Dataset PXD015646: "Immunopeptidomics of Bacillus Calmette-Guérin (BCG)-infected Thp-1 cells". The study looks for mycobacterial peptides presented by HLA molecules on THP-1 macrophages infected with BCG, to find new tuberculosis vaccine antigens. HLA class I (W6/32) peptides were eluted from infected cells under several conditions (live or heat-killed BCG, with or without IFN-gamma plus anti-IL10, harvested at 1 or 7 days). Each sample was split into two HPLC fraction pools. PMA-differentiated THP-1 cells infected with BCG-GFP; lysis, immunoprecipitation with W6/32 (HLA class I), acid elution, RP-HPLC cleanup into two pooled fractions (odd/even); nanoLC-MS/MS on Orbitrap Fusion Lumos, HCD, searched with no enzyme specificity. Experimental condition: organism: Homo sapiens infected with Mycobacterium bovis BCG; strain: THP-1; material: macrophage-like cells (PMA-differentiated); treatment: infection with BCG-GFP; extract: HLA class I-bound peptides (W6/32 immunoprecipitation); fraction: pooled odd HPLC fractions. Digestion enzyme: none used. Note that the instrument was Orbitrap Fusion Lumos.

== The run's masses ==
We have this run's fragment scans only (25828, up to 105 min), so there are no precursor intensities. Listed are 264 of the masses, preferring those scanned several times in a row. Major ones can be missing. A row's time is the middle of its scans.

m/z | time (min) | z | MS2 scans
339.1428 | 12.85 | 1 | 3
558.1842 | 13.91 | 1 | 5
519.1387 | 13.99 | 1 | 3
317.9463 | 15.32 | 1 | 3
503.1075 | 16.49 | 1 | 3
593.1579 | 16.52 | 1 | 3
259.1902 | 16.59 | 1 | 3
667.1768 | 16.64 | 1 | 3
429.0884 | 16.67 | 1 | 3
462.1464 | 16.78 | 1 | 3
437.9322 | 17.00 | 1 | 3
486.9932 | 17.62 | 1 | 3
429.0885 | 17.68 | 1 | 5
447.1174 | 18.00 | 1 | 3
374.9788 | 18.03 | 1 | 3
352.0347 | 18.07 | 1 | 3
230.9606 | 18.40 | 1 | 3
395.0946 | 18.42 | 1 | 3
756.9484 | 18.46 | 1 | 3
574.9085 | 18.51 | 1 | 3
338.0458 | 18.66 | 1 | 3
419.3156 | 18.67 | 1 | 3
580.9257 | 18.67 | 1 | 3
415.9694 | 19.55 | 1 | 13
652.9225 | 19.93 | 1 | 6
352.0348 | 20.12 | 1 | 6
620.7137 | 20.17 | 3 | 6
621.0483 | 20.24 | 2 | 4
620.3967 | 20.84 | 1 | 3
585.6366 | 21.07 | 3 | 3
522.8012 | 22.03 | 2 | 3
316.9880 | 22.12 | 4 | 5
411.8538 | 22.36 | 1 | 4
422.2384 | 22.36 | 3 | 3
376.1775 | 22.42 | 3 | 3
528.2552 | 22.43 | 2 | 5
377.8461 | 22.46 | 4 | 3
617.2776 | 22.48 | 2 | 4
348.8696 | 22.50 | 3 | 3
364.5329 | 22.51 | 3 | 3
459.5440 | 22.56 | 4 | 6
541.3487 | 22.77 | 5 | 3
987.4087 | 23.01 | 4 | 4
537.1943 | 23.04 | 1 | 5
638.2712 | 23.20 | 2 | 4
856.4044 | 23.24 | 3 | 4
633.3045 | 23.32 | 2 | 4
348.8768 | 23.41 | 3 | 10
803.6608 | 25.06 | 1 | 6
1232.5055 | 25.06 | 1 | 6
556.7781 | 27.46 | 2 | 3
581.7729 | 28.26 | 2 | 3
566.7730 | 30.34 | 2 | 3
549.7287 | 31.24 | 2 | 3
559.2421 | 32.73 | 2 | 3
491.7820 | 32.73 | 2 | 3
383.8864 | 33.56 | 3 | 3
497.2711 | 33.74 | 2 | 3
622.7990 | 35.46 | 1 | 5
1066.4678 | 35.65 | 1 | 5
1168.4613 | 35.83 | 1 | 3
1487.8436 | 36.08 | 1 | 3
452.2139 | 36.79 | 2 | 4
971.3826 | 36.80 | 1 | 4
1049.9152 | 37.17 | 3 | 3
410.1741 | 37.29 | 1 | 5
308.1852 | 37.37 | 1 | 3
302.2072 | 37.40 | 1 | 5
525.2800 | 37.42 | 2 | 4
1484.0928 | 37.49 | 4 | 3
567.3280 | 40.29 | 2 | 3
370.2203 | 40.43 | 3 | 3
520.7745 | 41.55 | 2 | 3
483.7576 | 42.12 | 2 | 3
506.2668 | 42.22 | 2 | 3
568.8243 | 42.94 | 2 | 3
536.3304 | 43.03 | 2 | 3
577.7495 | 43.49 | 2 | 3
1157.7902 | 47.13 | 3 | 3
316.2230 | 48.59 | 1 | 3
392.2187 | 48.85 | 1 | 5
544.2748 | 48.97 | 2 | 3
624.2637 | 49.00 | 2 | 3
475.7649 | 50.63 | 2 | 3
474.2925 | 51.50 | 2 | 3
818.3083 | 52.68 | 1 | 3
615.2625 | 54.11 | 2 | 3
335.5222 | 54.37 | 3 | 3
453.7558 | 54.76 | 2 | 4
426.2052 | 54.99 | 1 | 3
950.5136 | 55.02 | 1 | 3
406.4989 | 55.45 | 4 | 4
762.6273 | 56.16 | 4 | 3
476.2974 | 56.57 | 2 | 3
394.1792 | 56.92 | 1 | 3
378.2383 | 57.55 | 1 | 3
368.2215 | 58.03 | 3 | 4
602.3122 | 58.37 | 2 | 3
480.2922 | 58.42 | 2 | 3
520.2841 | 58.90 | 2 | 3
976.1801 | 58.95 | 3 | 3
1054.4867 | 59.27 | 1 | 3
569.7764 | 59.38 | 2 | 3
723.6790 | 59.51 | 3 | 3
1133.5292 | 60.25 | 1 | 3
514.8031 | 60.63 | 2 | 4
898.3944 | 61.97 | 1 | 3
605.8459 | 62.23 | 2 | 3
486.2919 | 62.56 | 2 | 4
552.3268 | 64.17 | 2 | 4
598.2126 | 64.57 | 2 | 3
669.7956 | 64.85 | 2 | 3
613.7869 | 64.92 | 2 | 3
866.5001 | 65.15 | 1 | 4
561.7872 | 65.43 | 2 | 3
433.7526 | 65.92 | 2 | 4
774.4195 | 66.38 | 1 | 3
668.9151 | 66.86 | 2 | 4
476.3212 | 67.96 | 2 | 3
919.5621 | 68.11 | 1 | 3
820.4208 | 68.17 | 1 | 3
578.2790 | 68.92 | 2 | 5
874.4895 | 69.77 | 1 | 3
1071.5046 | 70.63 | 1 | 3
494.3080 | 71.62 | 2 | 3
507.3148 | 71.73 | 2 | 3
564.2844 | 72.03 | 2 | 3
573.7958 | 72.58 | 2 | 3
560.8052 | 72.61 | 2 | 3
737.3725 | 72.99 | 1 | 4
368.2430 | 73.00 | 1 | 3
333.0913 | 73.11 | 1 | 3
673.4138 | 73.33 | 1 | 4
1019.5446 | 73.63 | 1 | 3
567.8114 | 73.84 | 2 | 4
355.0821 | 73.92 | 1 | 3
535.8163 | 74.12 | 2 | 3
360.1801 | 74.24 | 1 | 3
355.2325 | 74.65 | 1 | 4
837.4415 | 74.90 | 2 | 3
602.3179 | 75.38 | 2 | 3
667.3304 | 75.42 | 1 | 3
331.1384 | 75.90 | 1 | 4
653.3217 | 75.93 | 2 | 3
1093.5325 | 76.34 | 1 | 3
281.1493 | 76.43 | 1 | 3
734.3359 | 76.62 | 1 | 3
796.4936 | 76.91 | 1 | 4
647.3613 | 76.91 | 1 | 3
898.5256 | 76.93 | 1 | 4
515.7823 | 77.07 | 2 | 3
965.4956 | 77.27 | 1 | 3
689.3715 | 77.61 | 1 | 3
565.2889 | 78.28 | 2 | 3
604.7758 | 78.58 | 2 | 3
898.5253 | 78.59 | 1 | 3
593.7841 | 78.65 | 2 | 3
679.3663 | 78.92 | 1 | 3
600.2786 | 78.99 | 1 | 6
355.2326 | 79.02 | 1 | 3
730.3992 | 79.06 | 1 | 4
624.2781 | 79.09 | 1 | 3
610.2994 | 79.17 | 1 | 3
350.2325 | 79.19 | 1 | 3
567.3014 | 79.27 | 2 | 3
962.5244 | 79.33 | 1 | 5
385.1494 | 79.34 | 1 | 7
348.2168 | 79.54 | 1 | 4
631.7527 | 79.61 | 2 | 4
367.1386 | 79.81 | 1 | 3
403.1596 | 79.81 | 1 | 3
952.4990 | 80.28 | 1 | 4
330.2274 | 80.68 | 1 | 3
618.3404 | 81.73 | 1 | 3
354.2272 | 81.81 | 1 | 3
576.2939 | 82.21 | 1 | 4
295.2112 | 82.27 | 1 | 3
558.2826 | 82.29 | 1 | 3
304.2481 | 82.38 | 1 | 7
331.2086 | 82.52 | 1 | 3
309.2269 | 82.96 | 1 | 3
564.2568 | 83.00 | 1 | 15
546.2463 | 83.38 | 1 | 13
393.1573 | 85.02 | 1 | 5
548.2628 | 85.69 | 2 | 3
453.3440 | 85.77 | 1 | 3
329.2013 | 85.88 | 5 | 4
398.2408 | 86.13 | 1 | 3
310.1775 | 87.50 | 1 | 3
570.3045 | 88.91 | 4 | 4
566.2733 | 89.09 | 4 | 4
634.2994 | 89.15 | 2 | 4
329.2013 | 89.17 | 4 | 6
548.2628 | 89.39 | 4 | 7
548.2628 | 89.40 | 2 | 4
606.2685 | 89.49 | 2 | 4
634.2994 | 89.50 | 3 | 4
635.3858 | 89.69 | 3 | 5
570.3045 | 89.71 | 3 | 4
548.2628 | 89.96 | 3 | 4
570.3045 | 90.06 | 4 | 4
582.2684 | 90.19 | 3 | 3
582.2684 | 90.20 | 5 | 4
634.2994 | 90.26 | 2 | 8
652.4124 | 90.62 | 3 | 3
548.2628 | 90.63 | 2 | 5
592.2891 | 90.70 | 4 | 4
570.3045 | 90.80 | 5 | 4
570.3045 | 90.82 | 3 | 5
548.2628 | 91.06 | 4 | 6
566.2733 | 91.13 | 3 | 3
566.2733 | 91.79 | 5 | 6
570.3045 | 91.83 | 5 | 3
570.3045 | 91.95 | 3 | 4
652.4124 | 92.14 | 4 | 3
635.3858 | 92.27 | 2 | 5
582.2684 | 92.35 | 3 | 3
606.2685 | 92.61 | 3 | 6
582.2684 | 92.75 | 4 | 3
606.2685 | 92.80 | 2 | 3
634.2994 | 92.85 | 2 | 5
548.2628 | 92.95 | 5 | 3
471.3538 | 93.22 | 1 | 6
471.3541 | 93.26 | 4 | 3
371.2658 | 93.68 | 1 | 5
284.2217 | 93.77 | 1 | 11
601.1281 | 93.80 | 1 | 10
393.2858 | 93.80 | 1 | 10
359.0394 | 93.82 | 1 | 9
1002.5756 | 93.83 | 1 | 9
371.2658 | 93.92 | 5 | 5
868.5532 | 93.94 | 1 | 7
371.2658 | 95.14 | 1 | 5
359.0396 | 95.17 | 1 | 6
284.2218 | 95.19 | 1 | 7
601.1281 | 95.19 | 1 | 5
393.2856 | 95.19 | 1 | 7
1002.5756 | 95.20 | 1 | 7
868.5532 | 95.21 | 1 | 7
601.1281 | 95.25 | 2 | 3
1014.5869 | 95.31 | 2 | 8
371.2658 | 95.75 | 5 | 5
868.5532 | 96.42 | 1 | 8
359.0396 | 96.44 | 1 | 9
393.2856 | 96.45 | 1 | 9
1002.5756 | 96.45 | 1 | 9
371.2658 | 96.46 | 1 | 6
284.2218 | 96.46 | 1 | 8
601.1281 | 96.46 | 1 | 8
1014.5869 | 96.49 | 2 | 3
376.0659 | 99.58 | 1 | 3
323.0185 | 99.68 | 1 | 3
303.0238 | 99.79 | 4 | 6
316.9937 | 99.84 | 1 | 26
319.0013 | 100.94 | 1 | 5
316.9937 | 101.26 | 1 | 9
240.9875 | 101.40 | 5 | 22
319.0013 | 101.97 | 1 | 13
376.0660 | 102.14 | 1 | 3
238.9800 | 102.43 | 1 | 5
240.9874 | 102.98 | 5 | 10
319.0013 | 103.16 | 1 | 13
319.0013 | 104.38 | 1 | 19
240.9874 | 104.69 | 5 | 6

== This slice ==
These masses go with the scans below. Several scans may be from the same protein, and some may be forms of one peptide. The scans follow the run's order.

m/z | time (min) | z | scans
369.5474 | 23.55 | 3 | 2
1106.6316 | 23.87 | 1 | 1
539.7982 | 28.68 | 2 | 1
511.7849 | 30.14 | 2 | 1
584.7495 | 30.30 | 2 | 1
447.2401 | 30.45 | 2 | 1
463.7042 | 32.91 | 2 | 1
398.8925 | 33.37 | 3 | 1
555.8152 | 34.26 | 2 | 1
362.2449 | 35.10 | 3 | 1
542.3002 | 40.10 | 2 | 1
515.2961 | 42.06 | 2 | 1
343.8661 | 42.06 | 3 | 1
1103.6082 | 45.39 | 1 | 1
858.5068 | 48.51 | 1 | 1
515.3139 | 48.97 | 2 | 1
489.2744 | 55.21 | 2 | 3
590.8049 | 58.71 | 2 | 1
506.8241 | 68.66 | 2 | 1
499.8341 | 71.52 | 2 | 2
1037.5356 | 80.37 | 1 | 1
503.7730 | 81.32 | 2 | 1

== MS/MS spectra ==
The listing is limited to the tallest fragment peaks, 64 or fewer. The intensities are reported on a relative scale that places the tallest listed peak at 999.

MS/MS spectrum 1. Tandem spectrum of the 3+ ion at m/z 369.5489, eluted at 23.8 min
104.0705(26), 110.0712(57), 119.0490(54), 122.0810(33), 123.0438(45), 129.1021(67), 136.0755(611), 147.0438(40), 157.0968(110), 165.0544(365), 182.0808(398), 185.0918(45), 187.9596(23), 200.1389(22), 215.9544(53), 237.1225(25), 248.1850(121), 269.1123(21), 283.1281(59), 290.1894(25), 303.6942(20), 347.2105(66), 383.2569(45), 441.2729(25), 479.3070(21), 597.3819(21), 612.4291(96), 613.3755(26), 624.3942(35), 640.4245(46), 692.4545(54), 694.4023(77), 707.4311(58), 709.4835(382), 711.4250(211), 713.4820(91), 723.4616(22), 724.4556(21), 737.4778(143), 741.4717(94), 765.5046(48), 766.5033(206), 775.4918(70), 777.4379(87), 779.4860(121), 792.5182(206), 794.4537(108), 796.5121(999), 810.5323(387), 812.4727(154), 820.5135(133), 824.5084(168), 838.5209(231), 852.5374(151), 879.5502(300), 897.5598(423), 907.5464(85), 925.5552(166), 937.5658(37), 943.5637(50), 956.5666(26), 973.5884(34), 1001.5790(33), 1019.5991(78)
Annotated peaks:
182.08  y1 +Y
283.13  y2 +T
794.45  y6
1019.60  y8 +PK
185.09  b2 +SP
157.10  b3++ +K
597.38  b5 +RK
711.43  b6 +N
824.51  b7 +I
925.56  b8 +T
1001.58  y8-H2O
290.19  b5-H2O++
694.40  b6-NH3
347.21  b6-H2O++
907.55  b8-H2O
796.51  a7
897.56  a8
624.39  internal-PKRKN
737.48  internal-PKRKNI
136.08  imm Y
Top hit: SPKRKNITY (near certain)
Source protein: OCIA domain-containing protein 1 (OCIAD1, Q9NX40, Homo sapiens)

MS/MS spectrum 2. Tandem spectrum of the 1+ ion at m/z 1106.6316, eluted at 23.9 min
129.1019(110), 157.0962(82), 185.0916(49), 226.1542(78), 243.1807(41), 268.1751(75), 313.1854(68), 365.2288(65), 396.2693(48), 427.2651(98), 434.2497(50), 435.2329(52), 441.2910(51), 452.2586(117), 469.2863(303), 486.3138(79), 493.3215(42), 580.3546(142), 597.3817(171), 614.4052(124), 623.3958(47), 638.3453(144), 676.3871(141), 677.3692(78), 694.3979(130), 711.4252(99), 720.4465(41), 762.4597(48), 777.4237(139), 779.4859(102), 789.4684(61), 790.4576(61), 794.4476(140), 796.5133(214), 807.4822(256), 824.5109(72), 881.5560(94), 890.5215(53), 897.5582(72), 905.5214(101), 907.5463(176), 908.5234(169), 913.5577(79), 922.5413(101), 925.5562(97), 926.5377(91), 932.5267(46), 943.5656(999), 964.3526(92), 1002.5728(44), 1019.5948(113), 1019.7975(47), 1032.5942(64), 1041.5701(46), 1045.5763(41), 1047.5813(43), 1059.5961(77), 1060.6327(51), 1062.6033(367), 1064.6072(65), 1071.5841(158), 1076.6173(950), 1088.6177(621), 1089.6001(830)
The same neutral mass as scan 1, in a different charge state and at about the same time. The peaks in common include that scan's b2, b5, b6, b7, b8, y6 and y8.
Annotated peaks:
638.35  y5
794.45  y6 +R
922.54  y7 +K
1019.59  y8 +P
185.09  b2 +SP
313.19  b3 +K
469.29  b4 +R
597.38  b5 +K
711.43  b6 +N
824.51  b7 +I
925.56  b8 +T
777.42  y6-NH3
905.52  y7-NH3
1002.57  y8-NH3
452.26  b4-NH3
580.35  b5-NH3
694.40  b6-NH3
807.48  b7-NH3
907.55  b8-H2O
908.52  b8-NH3
157.10  a2
441.29  a4
796.51  a7
897.56  a8
1088.62  precursor-H2O
1089.60  precursor-NH3
226.15  internal-PK
Top hit: SPKRKNITY (near certain)
Source protein: OCIA domain-containing protein 1 (OCIAD1, Q9NX40, Homo sapiens)

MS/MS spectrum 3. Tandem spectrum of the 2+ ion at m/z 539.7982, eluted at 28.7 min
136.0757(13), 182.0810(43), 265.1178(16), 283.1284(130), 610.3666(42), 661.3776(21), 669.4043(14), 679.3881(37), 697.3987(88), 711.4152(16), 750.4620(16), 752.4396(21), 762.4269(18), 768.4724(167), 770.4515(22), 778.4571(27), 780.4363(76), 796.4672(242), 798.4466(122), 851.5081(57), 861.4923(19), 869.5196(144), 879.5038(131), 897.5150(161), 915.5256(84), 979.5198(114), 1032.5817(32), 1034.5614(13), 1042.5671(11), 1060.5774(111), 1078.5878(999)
Annotated peaks:
182.08  y1 +Y
283.13  y2 +T
979.52  y8
610.37  b5
697.40  b6 +S
796.47  b7 +V
897.52  b8 +T
265.12  y2-H2O
679.39  b6-H2O
778.46  b7-H2O
879.50  b8-H2O
669.40  a6
768.47  a7
869.52  a8
1078.59  precursor
136.08  imm Y
Top hit: VPREKSVTY (very likely) / RPVIGSSVTY (long shot)
The evidence is split between these peptides.
Source protein: Nuclear pore complex protein Nup98-Nup96 (NUP98, P52948, Homo sapiens)

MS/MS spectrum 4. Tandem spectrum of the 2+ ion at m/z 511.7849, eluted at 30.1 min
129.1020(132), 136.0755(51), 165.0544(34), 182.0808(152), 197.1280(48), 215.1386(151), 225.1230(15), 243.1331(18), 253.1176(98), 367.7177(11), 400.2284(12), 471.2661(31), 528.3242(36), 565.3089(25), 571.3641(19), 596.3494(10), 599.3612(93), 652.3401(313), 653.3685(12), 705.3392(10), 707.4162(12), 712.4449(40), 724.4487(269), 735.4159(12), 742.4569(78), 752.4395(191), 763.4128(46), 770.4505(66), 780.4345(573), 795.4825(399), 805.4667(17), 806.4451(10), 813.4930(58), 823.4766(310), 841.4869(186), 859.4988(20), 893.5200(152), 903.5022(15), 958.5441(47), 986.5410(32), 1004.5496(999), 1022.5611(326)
Annotated peaks:
182.08  y1 +Y
253.12  y2 +A
565.31  y5 +RGV
652.34  y6 +S
780.43  y7 +K
893.52  y8 +L
243.13  b2 +EL
770.45  b7
841.49  b8 +A
763.41  y7-NH3
225.12  b2-H2O
596.35  b5-H2O
653.37  b6-H2O
752.44  b7-H2O
823.48  b8-H2O
215.14  a2
742.46  a7
813.49  a8
1022.56  precursor
400.23  internal-SRGV
136.08  imm Y
Top hit: ELKSRGVAY (near certain)
Source protein: Transcription elongation factor SPT4 (SUPT4H1, P63272, Homo sapiens)

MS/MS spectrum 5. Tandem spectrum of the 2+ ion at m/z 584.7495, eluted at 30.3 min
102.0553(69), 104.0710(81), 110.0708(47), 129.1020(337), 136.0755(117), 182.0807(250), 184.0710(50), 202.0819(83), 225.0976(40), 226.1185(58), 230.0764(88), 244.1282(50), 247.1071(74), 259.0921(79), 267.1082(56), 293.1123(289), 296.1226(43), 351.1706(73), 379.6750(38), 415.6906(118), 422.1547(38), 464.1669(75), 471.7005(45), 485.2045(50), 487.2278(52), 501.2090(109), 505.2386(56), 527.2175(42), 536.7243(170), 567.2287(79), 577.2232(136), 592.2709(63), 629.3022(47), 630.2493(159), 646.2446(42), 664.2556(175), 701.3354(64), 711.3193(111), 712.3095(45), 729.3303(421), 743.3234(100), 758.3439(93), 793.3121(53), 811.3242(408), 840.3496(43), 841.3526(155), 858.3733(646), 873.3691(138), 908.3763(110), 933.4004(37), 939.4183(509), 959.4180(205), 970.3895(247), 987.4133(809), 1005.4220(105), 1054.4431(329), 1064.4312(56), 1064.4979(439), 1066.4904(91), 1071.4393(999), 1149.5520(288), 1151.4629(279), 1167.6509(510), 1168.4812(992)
Annotated peaks:
182.08  y1 +Y
577.22  y4 +HEE
664.26  y5 +S
811.32  y6 +F
939.42  y7 +K
1054.44  y8 +D
230.08  b2 +ND
505.24  b4 +KF
592.27  b5 +S
729.33  b6 +H
858.37  b7 +E
987.41  b8 +E
293.11  y2-H2O
422.15  y3-H2O
646.24  y5-H2O
793.31  y6-H2O
487.23  b4-H2O
711.32  b6-H2O
712.31  b6-NH3
841.35  b7-NH3
970.39  b8-NH3
485.20  b8-H2O++
202.08  a2
701.34  a6
959.42  a8
1168.48  precursor
225.10  internal-SH
244.13  internal-DK
259.09  internal-EE
267.11  internal-HE
501.21  internal-FSHE
102.06  imm E
110.07  imm H
136.08  imm Y
Top hit: NDKFSHEEY (near certain)
Source protein: Eukaryotic translation initiation factor 2-alpha kinase 3 (EIF2AK3, Q9NZJ5, Homo sapiens)

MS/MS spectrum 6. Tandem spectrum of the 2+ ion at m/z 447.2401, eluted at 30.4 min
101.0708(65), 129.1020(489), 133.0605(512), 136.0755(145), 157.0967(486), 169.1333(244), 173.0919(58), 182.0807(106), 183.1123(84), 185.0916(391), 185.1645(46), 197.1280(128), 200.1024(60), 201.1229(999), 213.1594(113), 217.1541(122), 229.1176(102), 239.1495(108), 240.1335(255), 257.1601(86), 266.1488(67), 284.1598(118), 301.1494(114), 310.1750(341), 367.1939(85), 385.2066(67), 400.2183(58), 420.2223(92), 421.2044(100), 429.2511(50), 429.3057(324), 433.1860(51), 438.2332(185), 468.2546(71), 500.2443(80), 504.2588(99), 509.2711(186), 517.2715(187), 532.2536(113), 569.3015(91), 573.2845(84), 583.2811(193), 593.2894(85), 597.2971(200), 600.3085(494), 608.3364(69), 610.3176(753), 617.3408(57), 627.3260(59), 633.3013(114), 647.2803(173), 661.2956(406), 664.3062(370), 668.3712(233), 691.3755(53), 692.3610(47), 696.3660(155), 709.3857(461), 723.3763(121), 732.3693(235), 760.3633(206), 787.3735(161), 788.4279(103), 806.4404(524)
Annotated peaks:
182.08  y1 +Y
310.18  y2 +K
438.23  y3 +Q
509.27  y4 +A
610.32  y5 +T
709.39  y6 +V
806.44  y7 +P
185.09  b2 +SP
284.16  b3 +V
385.21  b4 +T
420.22  y3-H2O
421.20  y3-NH3
593.29  y5-NH3
691.38  y6-H2O
692.36  y6-NH3
788.43  y7-H2O
266.15  b3-H2O
367.19  b4-H2O
157.10  a2
301.15  internal-TAQ
400.22  internal-VTAQ
101.07  imm Q
136.08  imm Y
Top hit: SPVTAQKY (near certain)
Source protein: Elongation factor 2 (EEF2, P13639, Homo sapiens)

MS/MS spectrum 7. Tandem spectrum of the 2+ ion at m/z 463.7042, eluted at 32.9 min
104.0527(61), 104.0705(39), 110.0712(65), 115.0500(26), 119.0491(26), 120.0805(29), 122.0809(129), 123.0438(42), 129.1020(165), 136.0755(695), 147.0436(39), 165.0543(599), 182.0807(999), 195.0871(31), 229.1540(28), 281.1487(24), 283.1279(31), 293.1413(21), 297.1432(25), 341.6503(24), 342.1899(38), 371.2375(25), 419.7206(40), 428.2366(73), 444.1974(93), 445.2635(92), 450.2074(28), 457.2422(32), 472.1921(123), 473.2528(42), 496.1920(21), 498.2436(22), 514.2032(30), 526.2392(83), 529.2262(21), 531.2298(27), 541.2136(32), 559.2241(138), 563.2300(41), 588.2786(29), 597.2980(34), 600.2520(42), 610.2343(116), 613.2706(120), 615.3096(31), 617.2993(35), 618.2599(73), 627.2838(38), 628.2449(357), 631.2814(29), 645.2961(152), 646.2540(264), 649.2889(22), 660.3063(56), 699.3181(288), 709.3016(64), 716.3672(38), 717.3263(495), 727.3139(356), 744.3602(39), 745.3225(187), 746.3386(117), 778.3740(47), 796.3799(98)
Annotated peaks:
182.08  y1 +Y
281.15  y2 +V
649.29  y6
115.05  b2 +GG
472.19  b5 +YGH
559.22  b6 +S
646.25  b7 +S
745.32  b8 +V
631.28  y6-H2O
541.21  b6-H2O
628.24  b7-H2O
727.31  b8-H2O
444.20  a5
531.23  a6
618.26  a7
717.33  a8
195.09  internal-GH
110.07  imm H
136.08  imm Y
Top hit: GGYGHSSVY (near certain)
Source protein: Attractin (ATRN, O75882, Homo sapiens)

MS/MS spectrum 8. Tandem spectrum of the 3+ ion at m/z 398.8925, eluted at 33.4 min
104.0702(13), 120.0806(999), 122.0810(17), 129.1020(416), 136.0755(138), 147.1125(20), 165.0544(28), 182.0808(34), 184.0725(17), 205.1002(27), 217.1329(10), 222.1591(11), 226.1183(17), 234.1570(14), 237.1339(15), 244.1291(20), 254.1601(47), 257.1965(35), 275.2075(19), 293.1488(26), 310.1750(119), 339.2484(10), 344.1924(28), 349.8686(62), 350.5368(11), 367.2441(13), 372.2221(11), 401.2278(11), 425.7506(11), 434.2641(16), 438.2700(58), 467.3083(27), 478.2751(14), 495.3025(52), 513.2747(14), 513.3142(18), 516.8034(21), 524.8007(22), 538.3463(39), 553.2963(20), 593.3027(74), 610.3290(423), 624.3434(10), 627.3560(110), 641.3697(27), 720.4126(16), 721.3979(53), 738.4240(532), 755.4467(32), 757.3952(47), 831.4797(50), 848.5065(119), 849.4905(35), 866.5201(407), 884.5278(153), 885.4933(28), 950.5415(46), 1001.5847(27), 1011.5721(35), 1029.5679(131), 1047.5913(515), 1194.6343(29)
Annotated peaks:
182.08  y1 +Y
310.18  y2 +K
438.27  y3 +K
553.30  y4 +D
950.54  y7 +RLQ
1047.59  y8 +P
349.87  y8+++
401.23  b3 +FPR
757.40  b6 +LQD
885.49  b7 +K
293.15  y2-NH3
217.13  a2
244.13  internal-DK
254.16  internal-PR
257.20  internal-KK
367.24  internal-PRL
372.22  internal-DKK
495.30  internal-PRLQ
513.27  internal-RLQD
610.33  internal-PRLQD
738.42  internal-PRLQDK
120.08  imm F
136.08  imm Y
Top hit: FPRLQDKKY (near certain)
Source protein: FGGY carbohydrate kinase domain-containing protein (FGGY, Q96C11, Homo sapiens)

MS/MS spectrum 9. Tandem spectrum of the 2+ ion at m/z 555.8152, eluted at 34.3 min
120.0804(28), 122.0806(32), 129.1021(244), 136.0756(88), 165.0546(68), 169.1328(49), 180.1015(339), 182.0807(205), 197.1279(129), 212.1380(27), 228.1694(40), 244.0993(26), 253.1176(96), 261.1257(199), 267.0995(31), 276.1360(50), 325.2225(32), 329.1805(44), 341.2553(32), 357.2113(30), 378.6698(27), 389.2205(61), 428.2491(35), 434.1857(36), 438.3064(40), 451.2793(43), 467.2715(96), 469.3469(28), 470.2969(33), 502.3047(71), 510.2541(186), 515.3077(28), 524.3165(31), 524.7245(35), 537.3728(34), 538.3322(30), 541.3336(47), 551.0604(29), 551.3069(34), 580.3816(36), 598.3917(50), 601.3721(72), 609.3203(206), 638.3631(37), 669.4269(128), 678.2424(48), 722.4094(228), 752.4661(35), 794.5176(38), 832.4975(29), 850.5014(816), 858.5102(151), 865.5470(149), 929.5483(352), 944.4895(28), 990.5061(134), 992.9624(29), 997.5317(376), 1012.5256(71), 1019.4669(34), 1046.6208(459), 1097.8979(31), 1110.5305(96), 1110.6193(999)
Annotated peaks:
182.08  y1 +Y
253.12  y2 +A
510.25  y4 +KE
609.32  y5 +V
722.41  y6 +I
850.50  y7 +K
997.53  y8 +M[Oxidation]
261.13  b2 +LM[Oxidation]
389.22  b3 +K
502.30  b4 +I
601.37  b5 +V
858.51  b7 +KE
929.55  b8 +A
832.50  y7-H2O
197.13  b2-CH4SO
325.22  b3-CH4SO
438.31  b4-CH4SO
537.37  b5-CH4SO
865.55  b8-CH4SO
1110.62  precursor
228.17  internal-VK
276.14  internal-M[Oxidation]K
329.18  internal-KEA
341.26  internal-KIV
357.21  internal-VKE
428.25  internal-VKEA
469.35  internal-KIVK
470.30  internal-IVKE
136.08  imm Y
Top hit: LM[Oxidation]KIVKEAY (near certain)
Source protein: Thymocyte nuclear protein 1 (THYN1, Q9P016, Homo sapiens)

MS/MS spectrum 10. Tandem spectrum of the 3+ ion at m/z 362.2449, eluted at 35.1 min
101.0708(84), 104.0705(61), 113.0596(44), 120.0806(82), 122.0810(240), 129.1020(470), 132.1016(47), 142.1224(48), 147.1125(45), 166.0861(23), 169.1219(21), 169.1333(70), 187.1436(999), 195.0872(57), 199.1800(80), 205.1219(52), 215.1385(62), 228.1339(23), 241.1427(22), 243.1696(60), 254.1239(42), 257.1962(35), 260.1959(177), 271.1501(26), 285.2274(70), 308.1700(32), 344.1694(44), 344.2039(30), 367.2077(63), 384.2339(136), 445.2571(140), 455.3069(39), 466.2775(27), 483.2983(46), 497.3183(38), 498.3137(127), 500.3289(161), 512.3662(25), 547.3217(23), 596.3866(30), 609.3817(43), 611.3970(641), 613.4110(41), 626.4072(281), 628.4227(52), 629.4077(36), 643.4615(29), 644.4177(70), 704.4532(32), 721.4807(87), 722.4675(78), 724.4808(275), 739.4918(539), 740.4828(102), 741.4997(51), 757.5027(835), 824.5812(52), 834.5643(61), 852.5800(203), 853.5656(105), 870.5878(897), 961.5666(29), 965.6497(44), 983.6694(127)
Annotated peaks:
132.10  y1 +L
260.20  y2 +K
643.46  y5 +RVK
757.50  y6 +N
870.59  y7 +L
983.67  y8 +L
215.14  b2 +TL
243.17  y2-NH3
740.48  y6-NH3
853.57  y7-NH3
187.14  a2
384.23  internal-LNR
497.32  internal-LLNR
498.31  internal-NRVK
512.37  internal-RVKK
Top hit: TLLNRVKKL (near certain)
Source protein: Phosphatidylserine lipase ABHD16A (ABHD16A, O95870, Homo sapiens)

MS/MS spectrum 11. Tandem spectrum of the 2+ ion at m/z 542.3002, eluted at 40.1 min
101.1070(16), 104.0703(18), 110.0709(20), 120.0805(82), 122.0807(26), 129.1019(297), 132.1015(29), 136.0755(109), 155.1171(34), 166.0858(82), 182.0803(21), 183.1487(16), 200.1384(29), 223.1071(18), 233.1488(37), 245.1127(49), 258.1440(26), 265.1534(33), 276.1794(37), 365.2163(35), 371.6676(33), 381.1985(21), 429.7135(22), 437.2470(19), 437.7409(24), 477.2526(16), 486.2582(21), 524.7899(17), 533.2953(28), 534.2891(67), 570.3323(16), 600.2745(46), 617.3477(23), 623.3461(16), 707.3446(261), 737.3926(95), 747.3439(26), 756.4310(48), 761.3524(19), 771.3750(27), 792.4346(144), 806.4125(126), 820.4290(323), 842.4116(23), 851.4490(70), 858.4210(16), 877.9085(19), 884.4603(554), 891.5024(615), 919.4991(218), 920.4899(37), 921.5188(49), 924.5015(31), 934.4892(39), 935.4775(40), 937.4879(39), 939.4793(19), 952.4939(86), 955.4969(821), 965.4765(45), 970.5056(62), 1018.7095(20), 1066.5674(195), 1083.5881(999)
Annotated peaks:
132.10  y1 +L
233.15  y2 +T
623.35  y5 +RFS
737.39  y6 +N
884.46  y7 +F
955.50  y8 +A
200.14  b2 +KA
617.35  b5 +FNR
851.45  b7 +FS
952.49  b8 +T
937.49  y8-H2O
934.49  b8-H2O
935.48  b8-NH3
101.11  a1
924.50  a8
533.30  precursor-H2O++
1083.59  precursor
120.08  imm F
Top hit: KAFNRFSTL (near certain)
Source protein: Zinc finger protein 107 (ZNF107, Q9UII5, Homo sapiens)

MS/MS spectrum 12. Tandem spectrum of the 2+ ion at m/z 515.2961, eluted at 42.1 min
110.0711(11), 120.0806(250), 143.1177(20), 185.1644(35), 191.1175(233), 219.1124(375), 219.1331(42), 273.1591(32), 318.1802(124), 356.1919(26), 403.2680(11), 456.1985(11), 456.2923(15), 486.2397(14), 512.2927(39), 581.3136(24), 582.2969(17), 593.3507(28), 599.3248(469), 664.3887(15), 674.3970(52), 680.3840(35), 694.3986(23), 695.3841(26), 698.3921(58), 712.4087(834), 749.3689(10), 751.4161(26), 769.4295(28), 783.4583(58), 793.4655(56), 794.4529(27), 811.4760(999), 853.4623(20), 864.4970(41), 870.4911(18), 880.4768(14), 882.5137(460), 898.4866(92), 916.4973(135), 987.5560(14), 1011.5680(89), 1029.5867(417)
Annotated peaks:
219.13  y2 +SL
356.19  y3 +H
512.29  y4 +R
599.32  y5 +S
712.41  y6 +I
811.48  y7 +V
882.51  y8 +A
219.11  b2 +FA
318.18  b3 +V
674.40  b6 +ISR
898.49  b8 +HS
581.31  y5-H2O
582.30  y5-NH3
694.40  y6-H2O
695.38  y6-NH3
793.47  y7-H2O
794.45  y7-NH3
864.50  y8-H2O
880.48  b8-H2O
191.12  a2
870.49  a8
1029.59  precursor
456.29  internal-VISR
110.07  imm H
120.08  imm F
Top hit: FAVISRHSL (near certain)
Source protein: Multidrug resistance-associated protein 1 (ABCC1, P33527, Homo sapiens)

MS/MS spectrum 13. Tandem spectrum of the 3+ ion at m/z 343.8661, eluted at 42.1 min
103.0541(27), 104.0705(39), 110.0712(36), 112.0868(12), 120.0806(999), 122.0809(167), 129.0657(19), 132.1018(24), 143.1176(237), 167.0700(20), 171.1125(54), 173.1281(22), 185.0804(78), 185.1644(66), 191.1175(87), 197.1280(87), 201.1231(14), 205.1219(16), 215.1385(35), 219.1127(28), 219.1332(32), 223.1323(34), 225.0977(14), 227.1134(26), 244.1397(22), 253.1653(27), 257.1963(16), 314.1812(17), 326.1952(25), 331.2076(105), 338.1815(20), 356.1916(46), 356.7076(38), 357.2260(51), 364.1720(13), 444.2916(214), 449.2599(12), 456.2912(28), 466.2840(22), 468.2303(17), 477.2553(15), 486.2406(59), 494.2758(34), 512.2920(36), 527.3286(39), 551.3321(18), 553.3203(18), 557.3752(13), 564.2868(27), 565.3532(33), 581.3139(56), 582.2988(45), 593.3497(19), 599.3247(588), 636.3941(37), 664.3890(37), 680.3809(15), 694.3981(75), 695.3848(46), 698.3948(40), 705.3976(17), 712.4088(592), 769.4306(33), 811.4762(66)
The same neutral mass as scan 12, at another charge and at about the same time. Shared peaks include scan 12's b2, y2, y3, y4, y5, y6 and y7.
Annotated peaks:
132.10  y1 +L
219.13  y2 +S
356.19  y3 +H
512.29  y4 +R
599.32  y5 +S
712.41  y6 +I
356.71  y6++
811.48  y7 +V
219.11  b2 +FA
201.12  y2-H2O
338.18  y3-H2O
581.31  y5-H2O
582.30  y5-NH3
694.40  y6-H2O
695.38  y6-NH3
191.12  a2
143.12  internal-AV-CO
171.11  internal-AV
225.10  internal-HS
244.14  internal-SR
357.23  internal-ISR
456.29  internal-VISR
468.23  internal-SRHS
110.07  imm H
112.09  imm R-NH3
120.08  imm F
Top hit: FAVISRHSL (near certain)
Source protein: Multidrug resistance-associated protein 1 (ABCC1, P33527, Homo sapiens)

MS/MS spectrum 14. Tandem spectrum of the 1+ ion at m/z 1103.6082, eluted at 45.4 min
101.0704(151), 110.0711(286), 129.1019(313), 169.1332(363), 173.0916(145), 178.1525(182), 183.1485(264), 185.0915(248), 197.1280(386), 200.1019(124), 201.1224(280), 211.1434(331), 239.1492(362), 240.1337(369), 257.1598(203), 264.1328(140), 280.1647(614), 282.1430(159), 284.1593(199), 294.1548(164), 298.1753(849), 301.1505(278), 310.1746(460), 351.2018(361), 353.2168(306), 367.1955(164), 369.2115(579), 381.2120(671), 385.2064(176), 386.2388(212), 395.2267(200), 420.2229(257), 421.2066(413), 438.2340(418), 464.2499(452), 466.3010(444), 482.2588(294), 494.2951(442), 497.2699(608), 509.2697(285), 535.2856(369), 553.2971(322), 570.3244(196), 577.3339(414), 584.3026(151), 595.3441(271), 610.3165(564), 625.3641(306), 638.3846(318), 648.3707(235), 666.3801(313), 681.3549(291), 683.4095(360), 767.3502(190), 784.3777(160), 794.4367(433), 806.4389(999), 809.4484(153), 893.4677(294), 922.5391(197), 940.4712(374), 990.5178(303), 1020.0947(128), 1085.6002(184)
Relative to scan 6, this peptide measures about 210.14 Da heavier. Recurring here: scan 6's y2, y3, y4, y5 and y7. Shifted by that mass: that scan's b2 to 395.23 (b4 here), b3 to 494.30 (b5 here), b4 to 595.34 (b6 here).
Annotated peaks:
310.17  y2 +KY
438.23  y3 +Q
509.27  y4 +A
610.32  y5 +T
806.44  y7 +PV
893.47  y8 +S
990.52  y9 +P
211.14  b2 +LP
298.18  b3 +S
395.23  b4 +P
494.30  b5 +V
595.34  b6 +T
666.38  b7 +A
794.44  b8 +Q
922.54  b9 +K
420.22  y3-H2O
577.33  b6-H2O
648.37  b7-H2O
183.15  a2
466.30  a5
638.38  a7
1085.60  precursor-H2O
264.13  internal-PSP-H2O
282.14  internal-PSP
284.16  internal-SPV
301.15  internal-TAQ
369.21  internal-PVTA
381.21  internal-PSPV
385.21  internal-SPVT
482.26  internal-PSPVT
497.27  internal-PVTAQ
553.30  internal-PSPVTA
625.36  internal-PVTAQK
101.07  imm Q
Top hit: LPSPVTAQKY (near certain)
Source protein: Elongation factor 2 (EEF2, P13639, Homo sapiens)

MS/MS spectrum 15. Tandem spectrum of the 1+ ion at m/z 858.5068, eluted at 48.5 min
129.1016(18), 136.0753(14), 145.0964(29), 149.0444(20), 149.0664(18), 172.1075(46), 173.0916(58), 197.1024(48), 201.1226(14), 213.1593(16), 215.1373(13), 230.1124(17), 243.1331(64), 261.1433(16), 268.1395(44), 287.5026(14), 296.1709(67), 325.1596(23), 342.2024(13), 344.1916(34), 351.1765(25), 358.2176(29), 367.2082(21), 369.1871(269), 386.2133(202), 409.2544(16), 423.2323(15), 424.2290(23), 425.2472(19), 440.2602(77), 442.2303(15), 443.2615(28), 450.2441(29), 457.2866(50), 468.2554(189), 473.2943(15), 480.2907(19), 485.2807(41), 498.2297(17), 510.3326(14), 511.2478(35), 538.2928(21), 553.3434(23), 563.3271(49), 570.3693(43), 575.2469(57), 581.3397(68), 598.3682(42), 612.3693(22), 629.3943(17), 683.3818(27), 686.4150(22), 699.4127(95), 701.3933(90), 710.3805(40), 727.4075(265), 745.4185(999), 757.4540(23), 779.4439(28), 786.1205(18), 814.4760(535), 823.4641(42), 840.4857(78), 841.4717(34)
Annotated peaks:
261.14  y2 +EL
473.29  y4 +VL
629.39  y5 +R
686.42  y6 +G
757.45  y7 +A
173.09  b2 +TA
230.11  b3 +G
386.21  b4 +R
485.28  b5 +V
598.37  b6 +L
727.41  b7 +E
243.13  y2-H2O
612.37  y5-NH3
369.19  b4-NH3
468.26  b5-NH3
581.34  b6-NH3
710.38  b7-NH3
145.10  a2
358.22  a4
457.29  a5
570.37  a6
699.41  a7
840.49  precursor-H2O
841.47  precursor-NH3
342.20  internal-VLE
Top hit: TAGRVLEL (near certain)
Source protein: Cleavage and polyadenylation specificity factor subunit 2 (CPSF2, Q9P2I0, Homo sapiens)

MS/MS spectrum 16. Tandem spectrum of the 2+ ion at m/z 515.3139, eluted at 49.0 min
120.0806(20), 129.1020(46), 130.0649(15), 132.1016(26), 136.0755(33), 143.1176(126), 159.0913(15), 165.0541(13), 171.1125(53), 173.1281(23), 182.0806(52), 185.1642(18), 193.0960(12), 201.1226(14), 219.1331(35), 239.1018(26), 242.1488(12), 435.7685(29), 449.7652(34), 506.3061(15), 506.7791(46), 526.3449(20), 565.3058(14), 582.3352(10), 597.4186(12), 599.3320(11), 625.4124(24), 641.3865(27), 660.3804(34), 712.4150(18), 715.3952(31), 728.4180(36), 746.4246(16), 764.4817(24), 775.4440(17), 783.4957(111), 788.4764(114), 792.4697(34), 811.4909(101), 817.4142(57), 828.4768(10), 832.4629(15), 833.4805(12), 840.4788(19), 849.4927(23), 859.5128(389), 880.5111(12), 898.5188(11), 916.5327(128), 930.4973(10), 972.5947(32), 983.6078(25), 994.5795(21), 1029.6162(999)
Annotated peaks:
132.10  y1 +L
219.13  y2 +S
660.38  y5 +RVW
788.48  y6 +K
859.51  y7 +A
972.59  y8 +L
171.11  b2 +GL
242.15  b3 +A
526.34  b5 +KR
625.41  b6 +V
811.49  b7 +W
898.52  b8 +S
449.77  b8++
201.12  y2-H2O
880.51  b8-H2O
143.12  a2
597.42  a6
783.50  a7
506.31  precursor-H2O++
1029.62  precursor
159.09  imm W
Top hit: GLAKRVWSL (near certain)
Source protein: Protein PAXX (PAXX, Q9BUH6, Homo sapiens)

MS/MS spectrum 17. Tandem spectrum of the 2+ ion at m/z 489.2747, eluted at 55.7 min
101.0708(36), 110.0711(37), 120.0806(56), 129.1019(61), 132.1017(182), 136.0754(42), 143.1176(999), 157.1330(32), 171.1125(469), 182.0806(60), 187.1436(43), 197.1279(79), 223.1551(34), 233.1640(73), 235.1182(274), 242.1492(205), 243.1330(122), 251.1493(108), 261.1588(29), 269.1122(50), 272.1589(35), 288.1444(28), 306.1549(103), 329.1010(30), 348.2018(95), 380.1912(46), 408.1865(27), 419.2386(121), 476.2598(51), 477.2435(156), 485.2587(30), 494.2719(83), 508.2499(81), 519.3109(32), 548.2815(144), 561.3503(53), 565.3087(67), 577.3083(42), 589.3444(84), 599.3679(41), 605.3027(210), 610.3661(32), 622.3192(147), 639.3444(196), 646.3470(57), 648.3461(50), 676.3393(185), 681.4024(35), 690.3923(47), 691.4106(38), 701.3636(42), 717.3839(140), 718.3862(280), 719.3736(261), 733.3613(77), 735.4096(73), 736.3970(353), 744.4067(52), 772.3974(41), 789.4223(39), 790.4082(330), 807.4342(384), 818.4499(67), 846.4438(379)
Annotated peaks:
132.10  y1 +I
639.34  y5
736.40  y6 +P
807.43  y7 +A
171.11  b2 +GL
242.15  b3 +A
476.26  b5 +PH
589.34  b6 +L
718.39  b7 +E
846.44  b8 +Q
243.13  y2-NH3
485.26  y4-NH3
622.32  y5-NH3
719.37  y6-NH3
789.42  y7-H2O
790.41  y7-NH3
143.12  a2
561.35  a6
690.39  a7
818.45  a8
223.16  internal-HL-CO
235.12  internal-PH
251.15  internal-HL
306.15  internal-APH
348.20  internal-PHL
380.19  internal-HLE
419.24  internal-LAPH
477.24  internal-PHLE
508.25  internal-HLEQ
605.30  internal-PHLEQ
101.07  imm Q
110.07  imm H
Top hit: GLAPHLEQI (near certain)
Source protein: Importin-4 (IPO4, Q8TEX9, Homo sapiens)

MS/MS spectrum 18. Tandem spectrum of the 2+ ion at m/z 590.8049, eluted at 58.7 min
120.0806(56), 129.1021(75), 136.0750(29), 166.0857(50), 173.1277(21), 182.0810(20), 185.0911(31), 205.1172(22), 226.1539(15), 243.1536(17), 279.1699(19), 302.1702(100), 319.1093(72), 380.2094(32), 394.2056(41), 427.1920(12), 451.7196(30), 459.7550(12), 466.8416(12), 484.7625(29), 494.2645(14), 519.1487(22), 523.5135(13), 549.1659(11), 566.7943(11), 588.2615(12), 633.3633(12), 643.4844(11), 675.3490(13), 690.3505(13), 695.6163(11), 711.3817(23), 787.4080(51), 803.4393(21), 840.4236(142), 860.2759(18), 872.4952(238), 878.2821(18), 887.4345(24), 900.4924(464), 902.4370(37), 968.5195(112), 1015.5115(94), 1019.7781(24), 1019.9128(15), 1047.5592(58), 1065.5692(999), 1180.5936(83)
Annotated peaks:
166.09  y1 +F
279.17  y2 +L
711.38  y5 +REF
840.42  y6 +E
968.52  y7 +K
484.76  y7++
1065.57  y8 +P
902.44  b7
451.72  b7++
1015.51  b8 +L
1047.56  y8-H2O
185.09  a2
1180.59  precursor
226.15  internal-PK
787.41  internal-PKEREF
120.08  imm F
Top hit: DPKEREFLF (near certain)
Source protein: Ribonucleoside-diphosphate reductase subunit M2 (RRM2, P31350, Homo sapiens)

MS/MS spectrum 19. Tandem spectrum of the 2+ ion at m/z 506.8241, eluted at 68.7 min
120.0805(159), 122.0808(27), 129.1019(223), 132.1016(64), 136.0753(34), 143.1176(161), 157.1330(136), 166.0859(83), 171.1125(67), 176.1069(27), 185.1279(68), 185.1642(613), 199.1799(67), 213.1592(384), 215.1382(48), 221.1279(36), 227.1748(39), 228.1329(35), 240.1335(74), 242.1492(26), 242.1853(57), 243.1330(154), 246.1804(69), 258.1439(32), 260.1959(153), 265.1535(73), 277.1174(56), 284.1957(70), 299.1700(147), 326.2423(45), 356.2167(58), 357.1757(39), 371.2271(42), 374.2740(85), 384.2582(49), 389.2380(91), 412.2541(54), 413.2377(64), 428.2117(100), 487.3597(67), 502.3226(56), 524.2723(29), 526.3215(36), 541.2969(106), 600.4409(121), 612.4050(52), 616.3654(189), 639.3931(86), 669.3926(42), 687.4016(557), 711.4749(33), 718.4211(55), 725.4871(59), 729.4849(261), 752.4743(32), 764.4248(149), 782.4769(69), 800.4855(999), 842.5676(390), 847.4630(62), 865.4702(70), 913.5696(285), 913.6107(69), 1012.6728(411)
Annotated peaks:
132.10  y1 +L
260.20  y2 +K
389.24  y3 +E
502.32  y4 +L
616.37  y5 +N
687.40  y6 +A
800.49  y7 +I
913.57  y8 +L
213.16  b2 +VL
326.24  b3 +I
242.19  y2-H2O
371.23  y3-H2O
669.39  y6-H2O
782.48  y7-H2O
185.16  a2
157.13  internal-IA-CO
185.13  internal-IA
199.18  internal-LI-CO
215.14  internal-LE-CO
227.17  internal-LI
228.13  internal-NL
240.13  internal-EK-H2O
243.13  internal-LE
258.14  internal-EK
299.17  internal-IAN
357.18  internal-NLE
412.25  internal-LIAN
428.21  internal-ANLE
Top hit: VLIANLEKL (near certain)
Source protein: Protein zyg-11 homolog A (ZYG11A, Q6WRX3, Homo sapiens)
Likely co-fragmented peptide: GLIEILKKV/2 at m/z 506.84, with b2 171.11, y2 246.18, b3 284.20, y3 374.27, b4 413.24, y4 487.36, b5 526.32, y5 600.44, y6 729.48, y7 842.57

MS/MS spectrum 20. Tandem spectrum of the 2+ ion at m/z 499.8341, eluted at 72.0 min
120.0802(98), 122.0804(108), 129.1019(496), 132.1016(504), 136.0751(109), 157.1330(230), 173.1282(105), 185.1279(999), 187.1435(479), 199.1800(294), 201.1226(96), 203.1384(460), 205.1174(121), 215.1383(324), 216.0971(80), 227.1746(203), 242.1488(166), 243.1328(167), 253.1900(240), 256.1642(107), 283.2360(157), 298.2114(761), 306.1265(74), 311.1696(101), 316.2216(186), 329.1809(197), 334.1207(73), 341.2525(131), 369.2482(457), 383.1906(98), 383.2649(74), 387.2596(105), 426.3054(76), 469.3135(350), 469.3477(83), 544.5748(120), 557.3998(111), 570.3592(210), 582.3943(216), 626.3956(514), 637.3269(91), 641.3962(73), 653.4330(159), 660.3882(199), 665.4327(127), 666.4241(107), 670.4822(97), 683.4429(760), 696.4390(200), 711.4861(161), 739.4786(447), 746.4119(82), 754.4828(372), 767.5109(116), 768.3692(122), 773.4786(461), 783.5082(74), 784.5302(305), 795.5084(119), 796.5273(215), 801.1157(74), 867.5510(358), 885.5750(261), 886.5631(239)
Annotated peaks:
132.10  y1 +L
203.14  y2 +A
316.22  y3 +I
557.40  y5 +KL
670.48  y6 +L
784.53  y7 +N
885.58  y8 +T
215.14  b2 +IT
329.18  b3 +N
570.36  b5 +LK
683.44  b6 +L
796.53  b7 +I
185.13  y2-H2O
298.21  y3-H2O
311.17  b3-H2O
665.43  b6-H2O
187.14  a2
426.31  internal-KLIA
469.31  internal-NLKL
Top hit: ITNLKLIAL (near certain)
Source protein: Kinetochore-associated protein 1 (KNTC1, P50748, Homo sapiens)

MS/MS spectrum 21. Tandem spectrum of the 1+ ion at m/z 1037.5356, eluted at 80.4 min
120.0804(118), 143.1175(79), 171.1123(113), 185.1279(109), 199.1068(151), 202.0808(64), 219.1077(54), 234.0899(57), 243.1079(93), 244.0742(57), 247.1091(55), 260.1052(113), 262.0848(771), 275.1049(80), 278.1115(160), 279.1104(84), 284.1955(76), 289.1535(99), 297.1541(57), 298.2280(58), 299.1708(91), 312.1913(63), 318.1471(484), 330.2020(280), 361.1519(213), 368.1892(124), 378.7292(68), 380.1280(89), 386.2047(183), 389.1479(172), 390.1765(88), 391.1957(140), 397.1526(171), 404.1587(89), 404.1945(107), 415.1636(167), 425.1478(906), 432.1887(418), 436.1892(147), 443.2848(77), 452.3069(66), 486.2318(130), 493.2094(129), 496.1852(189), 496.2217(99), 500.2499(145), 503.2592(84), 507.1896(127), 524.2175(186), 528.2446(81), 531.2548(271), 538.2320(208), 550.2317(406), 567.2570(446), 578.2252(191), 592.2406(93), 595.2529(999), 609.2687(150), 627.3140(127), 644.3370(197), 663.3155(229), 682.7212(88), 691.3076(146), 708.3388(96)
Annotated peaks:
330.20  y3 +PTL
443.28  y4 +L
171.11  b2 +AV
318.15  b3 +M[Oxidation]
432.19  b4 +N
595.25  b5 +Y
708.34  b6 +L
312.19  y3-H2O
368.19  b4-CH4SO
415.16  b4-NH3
531.25  b5-CH4SO
578.23  b5-NH3
644.34  b6-CH4SO
691.31  b6-NH3
143.12  a2
404.19  a4
567.26  a5
361.15  internal-VM[Oxidation]N
391.20  internal-NYL
425.15  internal-M[Oxidation]NY
524.22  internal-VM[Oxidation]NY
538.23  internal-M[Oxidation]NYL
Top hit: AVM[Oxidation]NYLPTL (near certain)
Source protein: 5'-3' exonuclease PLD3 (PLD3, Q8IV08, Homo sapiens)

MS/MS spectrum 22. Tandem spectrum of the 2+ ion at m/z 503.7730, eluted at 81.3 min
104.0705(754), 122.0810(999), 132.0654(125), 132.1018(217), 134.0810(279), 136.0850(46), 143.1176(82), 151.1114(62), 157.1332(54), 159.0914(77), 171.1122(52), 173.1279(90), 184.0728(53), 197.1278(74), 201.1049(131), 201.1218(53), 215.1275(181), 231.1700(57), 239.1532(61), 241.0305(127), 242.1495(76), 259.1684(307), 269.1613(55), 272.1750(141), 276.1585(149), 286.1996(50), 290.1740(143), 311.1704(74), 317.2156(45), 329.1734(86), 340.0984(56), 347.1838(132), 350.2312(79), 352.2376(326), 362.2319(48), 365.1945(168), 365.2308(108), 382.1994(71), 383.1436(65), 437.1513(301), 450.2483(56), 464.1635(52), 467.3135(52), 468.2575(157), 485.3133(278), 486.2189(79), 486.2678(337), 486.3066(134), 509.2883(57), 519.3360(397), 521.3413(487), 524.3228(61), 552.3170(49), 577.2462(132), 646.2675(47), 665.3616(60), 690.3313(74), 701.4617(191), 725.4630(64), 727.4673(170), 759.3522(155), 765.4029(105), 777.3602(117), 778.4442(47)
Annotated peaks: none
Top hit: no reliable match

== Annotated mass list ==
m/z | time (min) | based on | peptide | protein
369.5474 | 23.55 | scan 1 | SPKRKNITY | OCIAD1
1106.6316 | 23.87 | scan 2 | SPKRKNITY | OCIAD1
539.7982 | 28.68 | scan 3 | VPREKSVTY | NUP98
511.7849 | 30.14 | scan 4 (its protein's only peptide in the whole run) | ELKSRGVAY | SUPT4H1 (rests on one peptide)
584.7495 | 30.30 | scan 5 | NDKFSHEEY | EIF2AK3
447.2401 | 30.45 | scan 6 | SPVTAQKY | EEF2
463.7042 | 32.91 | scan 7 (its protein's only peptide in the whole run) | GGYGHSSVY | ATRN (rests on one peptide)
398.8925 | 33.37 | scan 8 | FPRLQDKKY | FGGY
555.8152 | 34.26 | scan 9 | LM[Oxidation]KIVKEAY | THYN1
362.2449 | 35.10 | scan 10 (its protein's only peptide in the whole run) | TLLNRVKKL | ABHD16A (rests on one peptide)
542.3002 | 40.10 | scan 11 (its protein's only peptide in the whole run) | KAFNRFSTL | ZNF107 (rests on one peptide)
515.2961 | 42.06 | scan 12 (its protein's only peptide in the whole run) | FAVISRHSL | ABCC1 (rests on one peptide)
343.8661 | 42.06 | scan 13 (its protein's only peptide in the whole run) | FAVISRHSL | ABCC1 (rests on one peptide)
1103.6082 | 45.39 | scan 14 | LPSPVTAQKY | EEF2
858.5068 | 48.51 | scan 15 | TAGRVLEL | CPSF2
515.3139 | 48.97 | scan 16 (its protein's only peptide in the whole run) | GLAKRVWSL | PAXX (rests on one peptide)
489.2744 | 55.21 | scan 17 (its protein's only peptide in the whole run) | GLAPHLEQI | IPO4 (rests on one peptide)
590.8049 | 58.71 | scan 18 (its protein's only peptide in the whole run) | DPKEREFLF | RRM2 (rests on one peptide)
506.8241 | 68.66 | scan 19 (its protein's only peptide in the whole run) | VLIANLEKL | ZYG11A (rests on one peptide)
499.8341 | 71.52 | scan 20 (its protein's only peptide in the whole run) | ITNLKLIAL | KNTC1 (rests on one peptide)
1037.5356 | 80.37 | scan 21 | AVM[Oxidation]NYLPTL | PLD3
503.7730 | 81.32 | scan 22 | unknown | -

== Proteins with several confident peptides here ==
- Scans 6 and 14: 2 peptides of Elongation factor 2 (EEF2, P13639, Homo sapiens). These scans cover residues 358-367 of its 858 residues.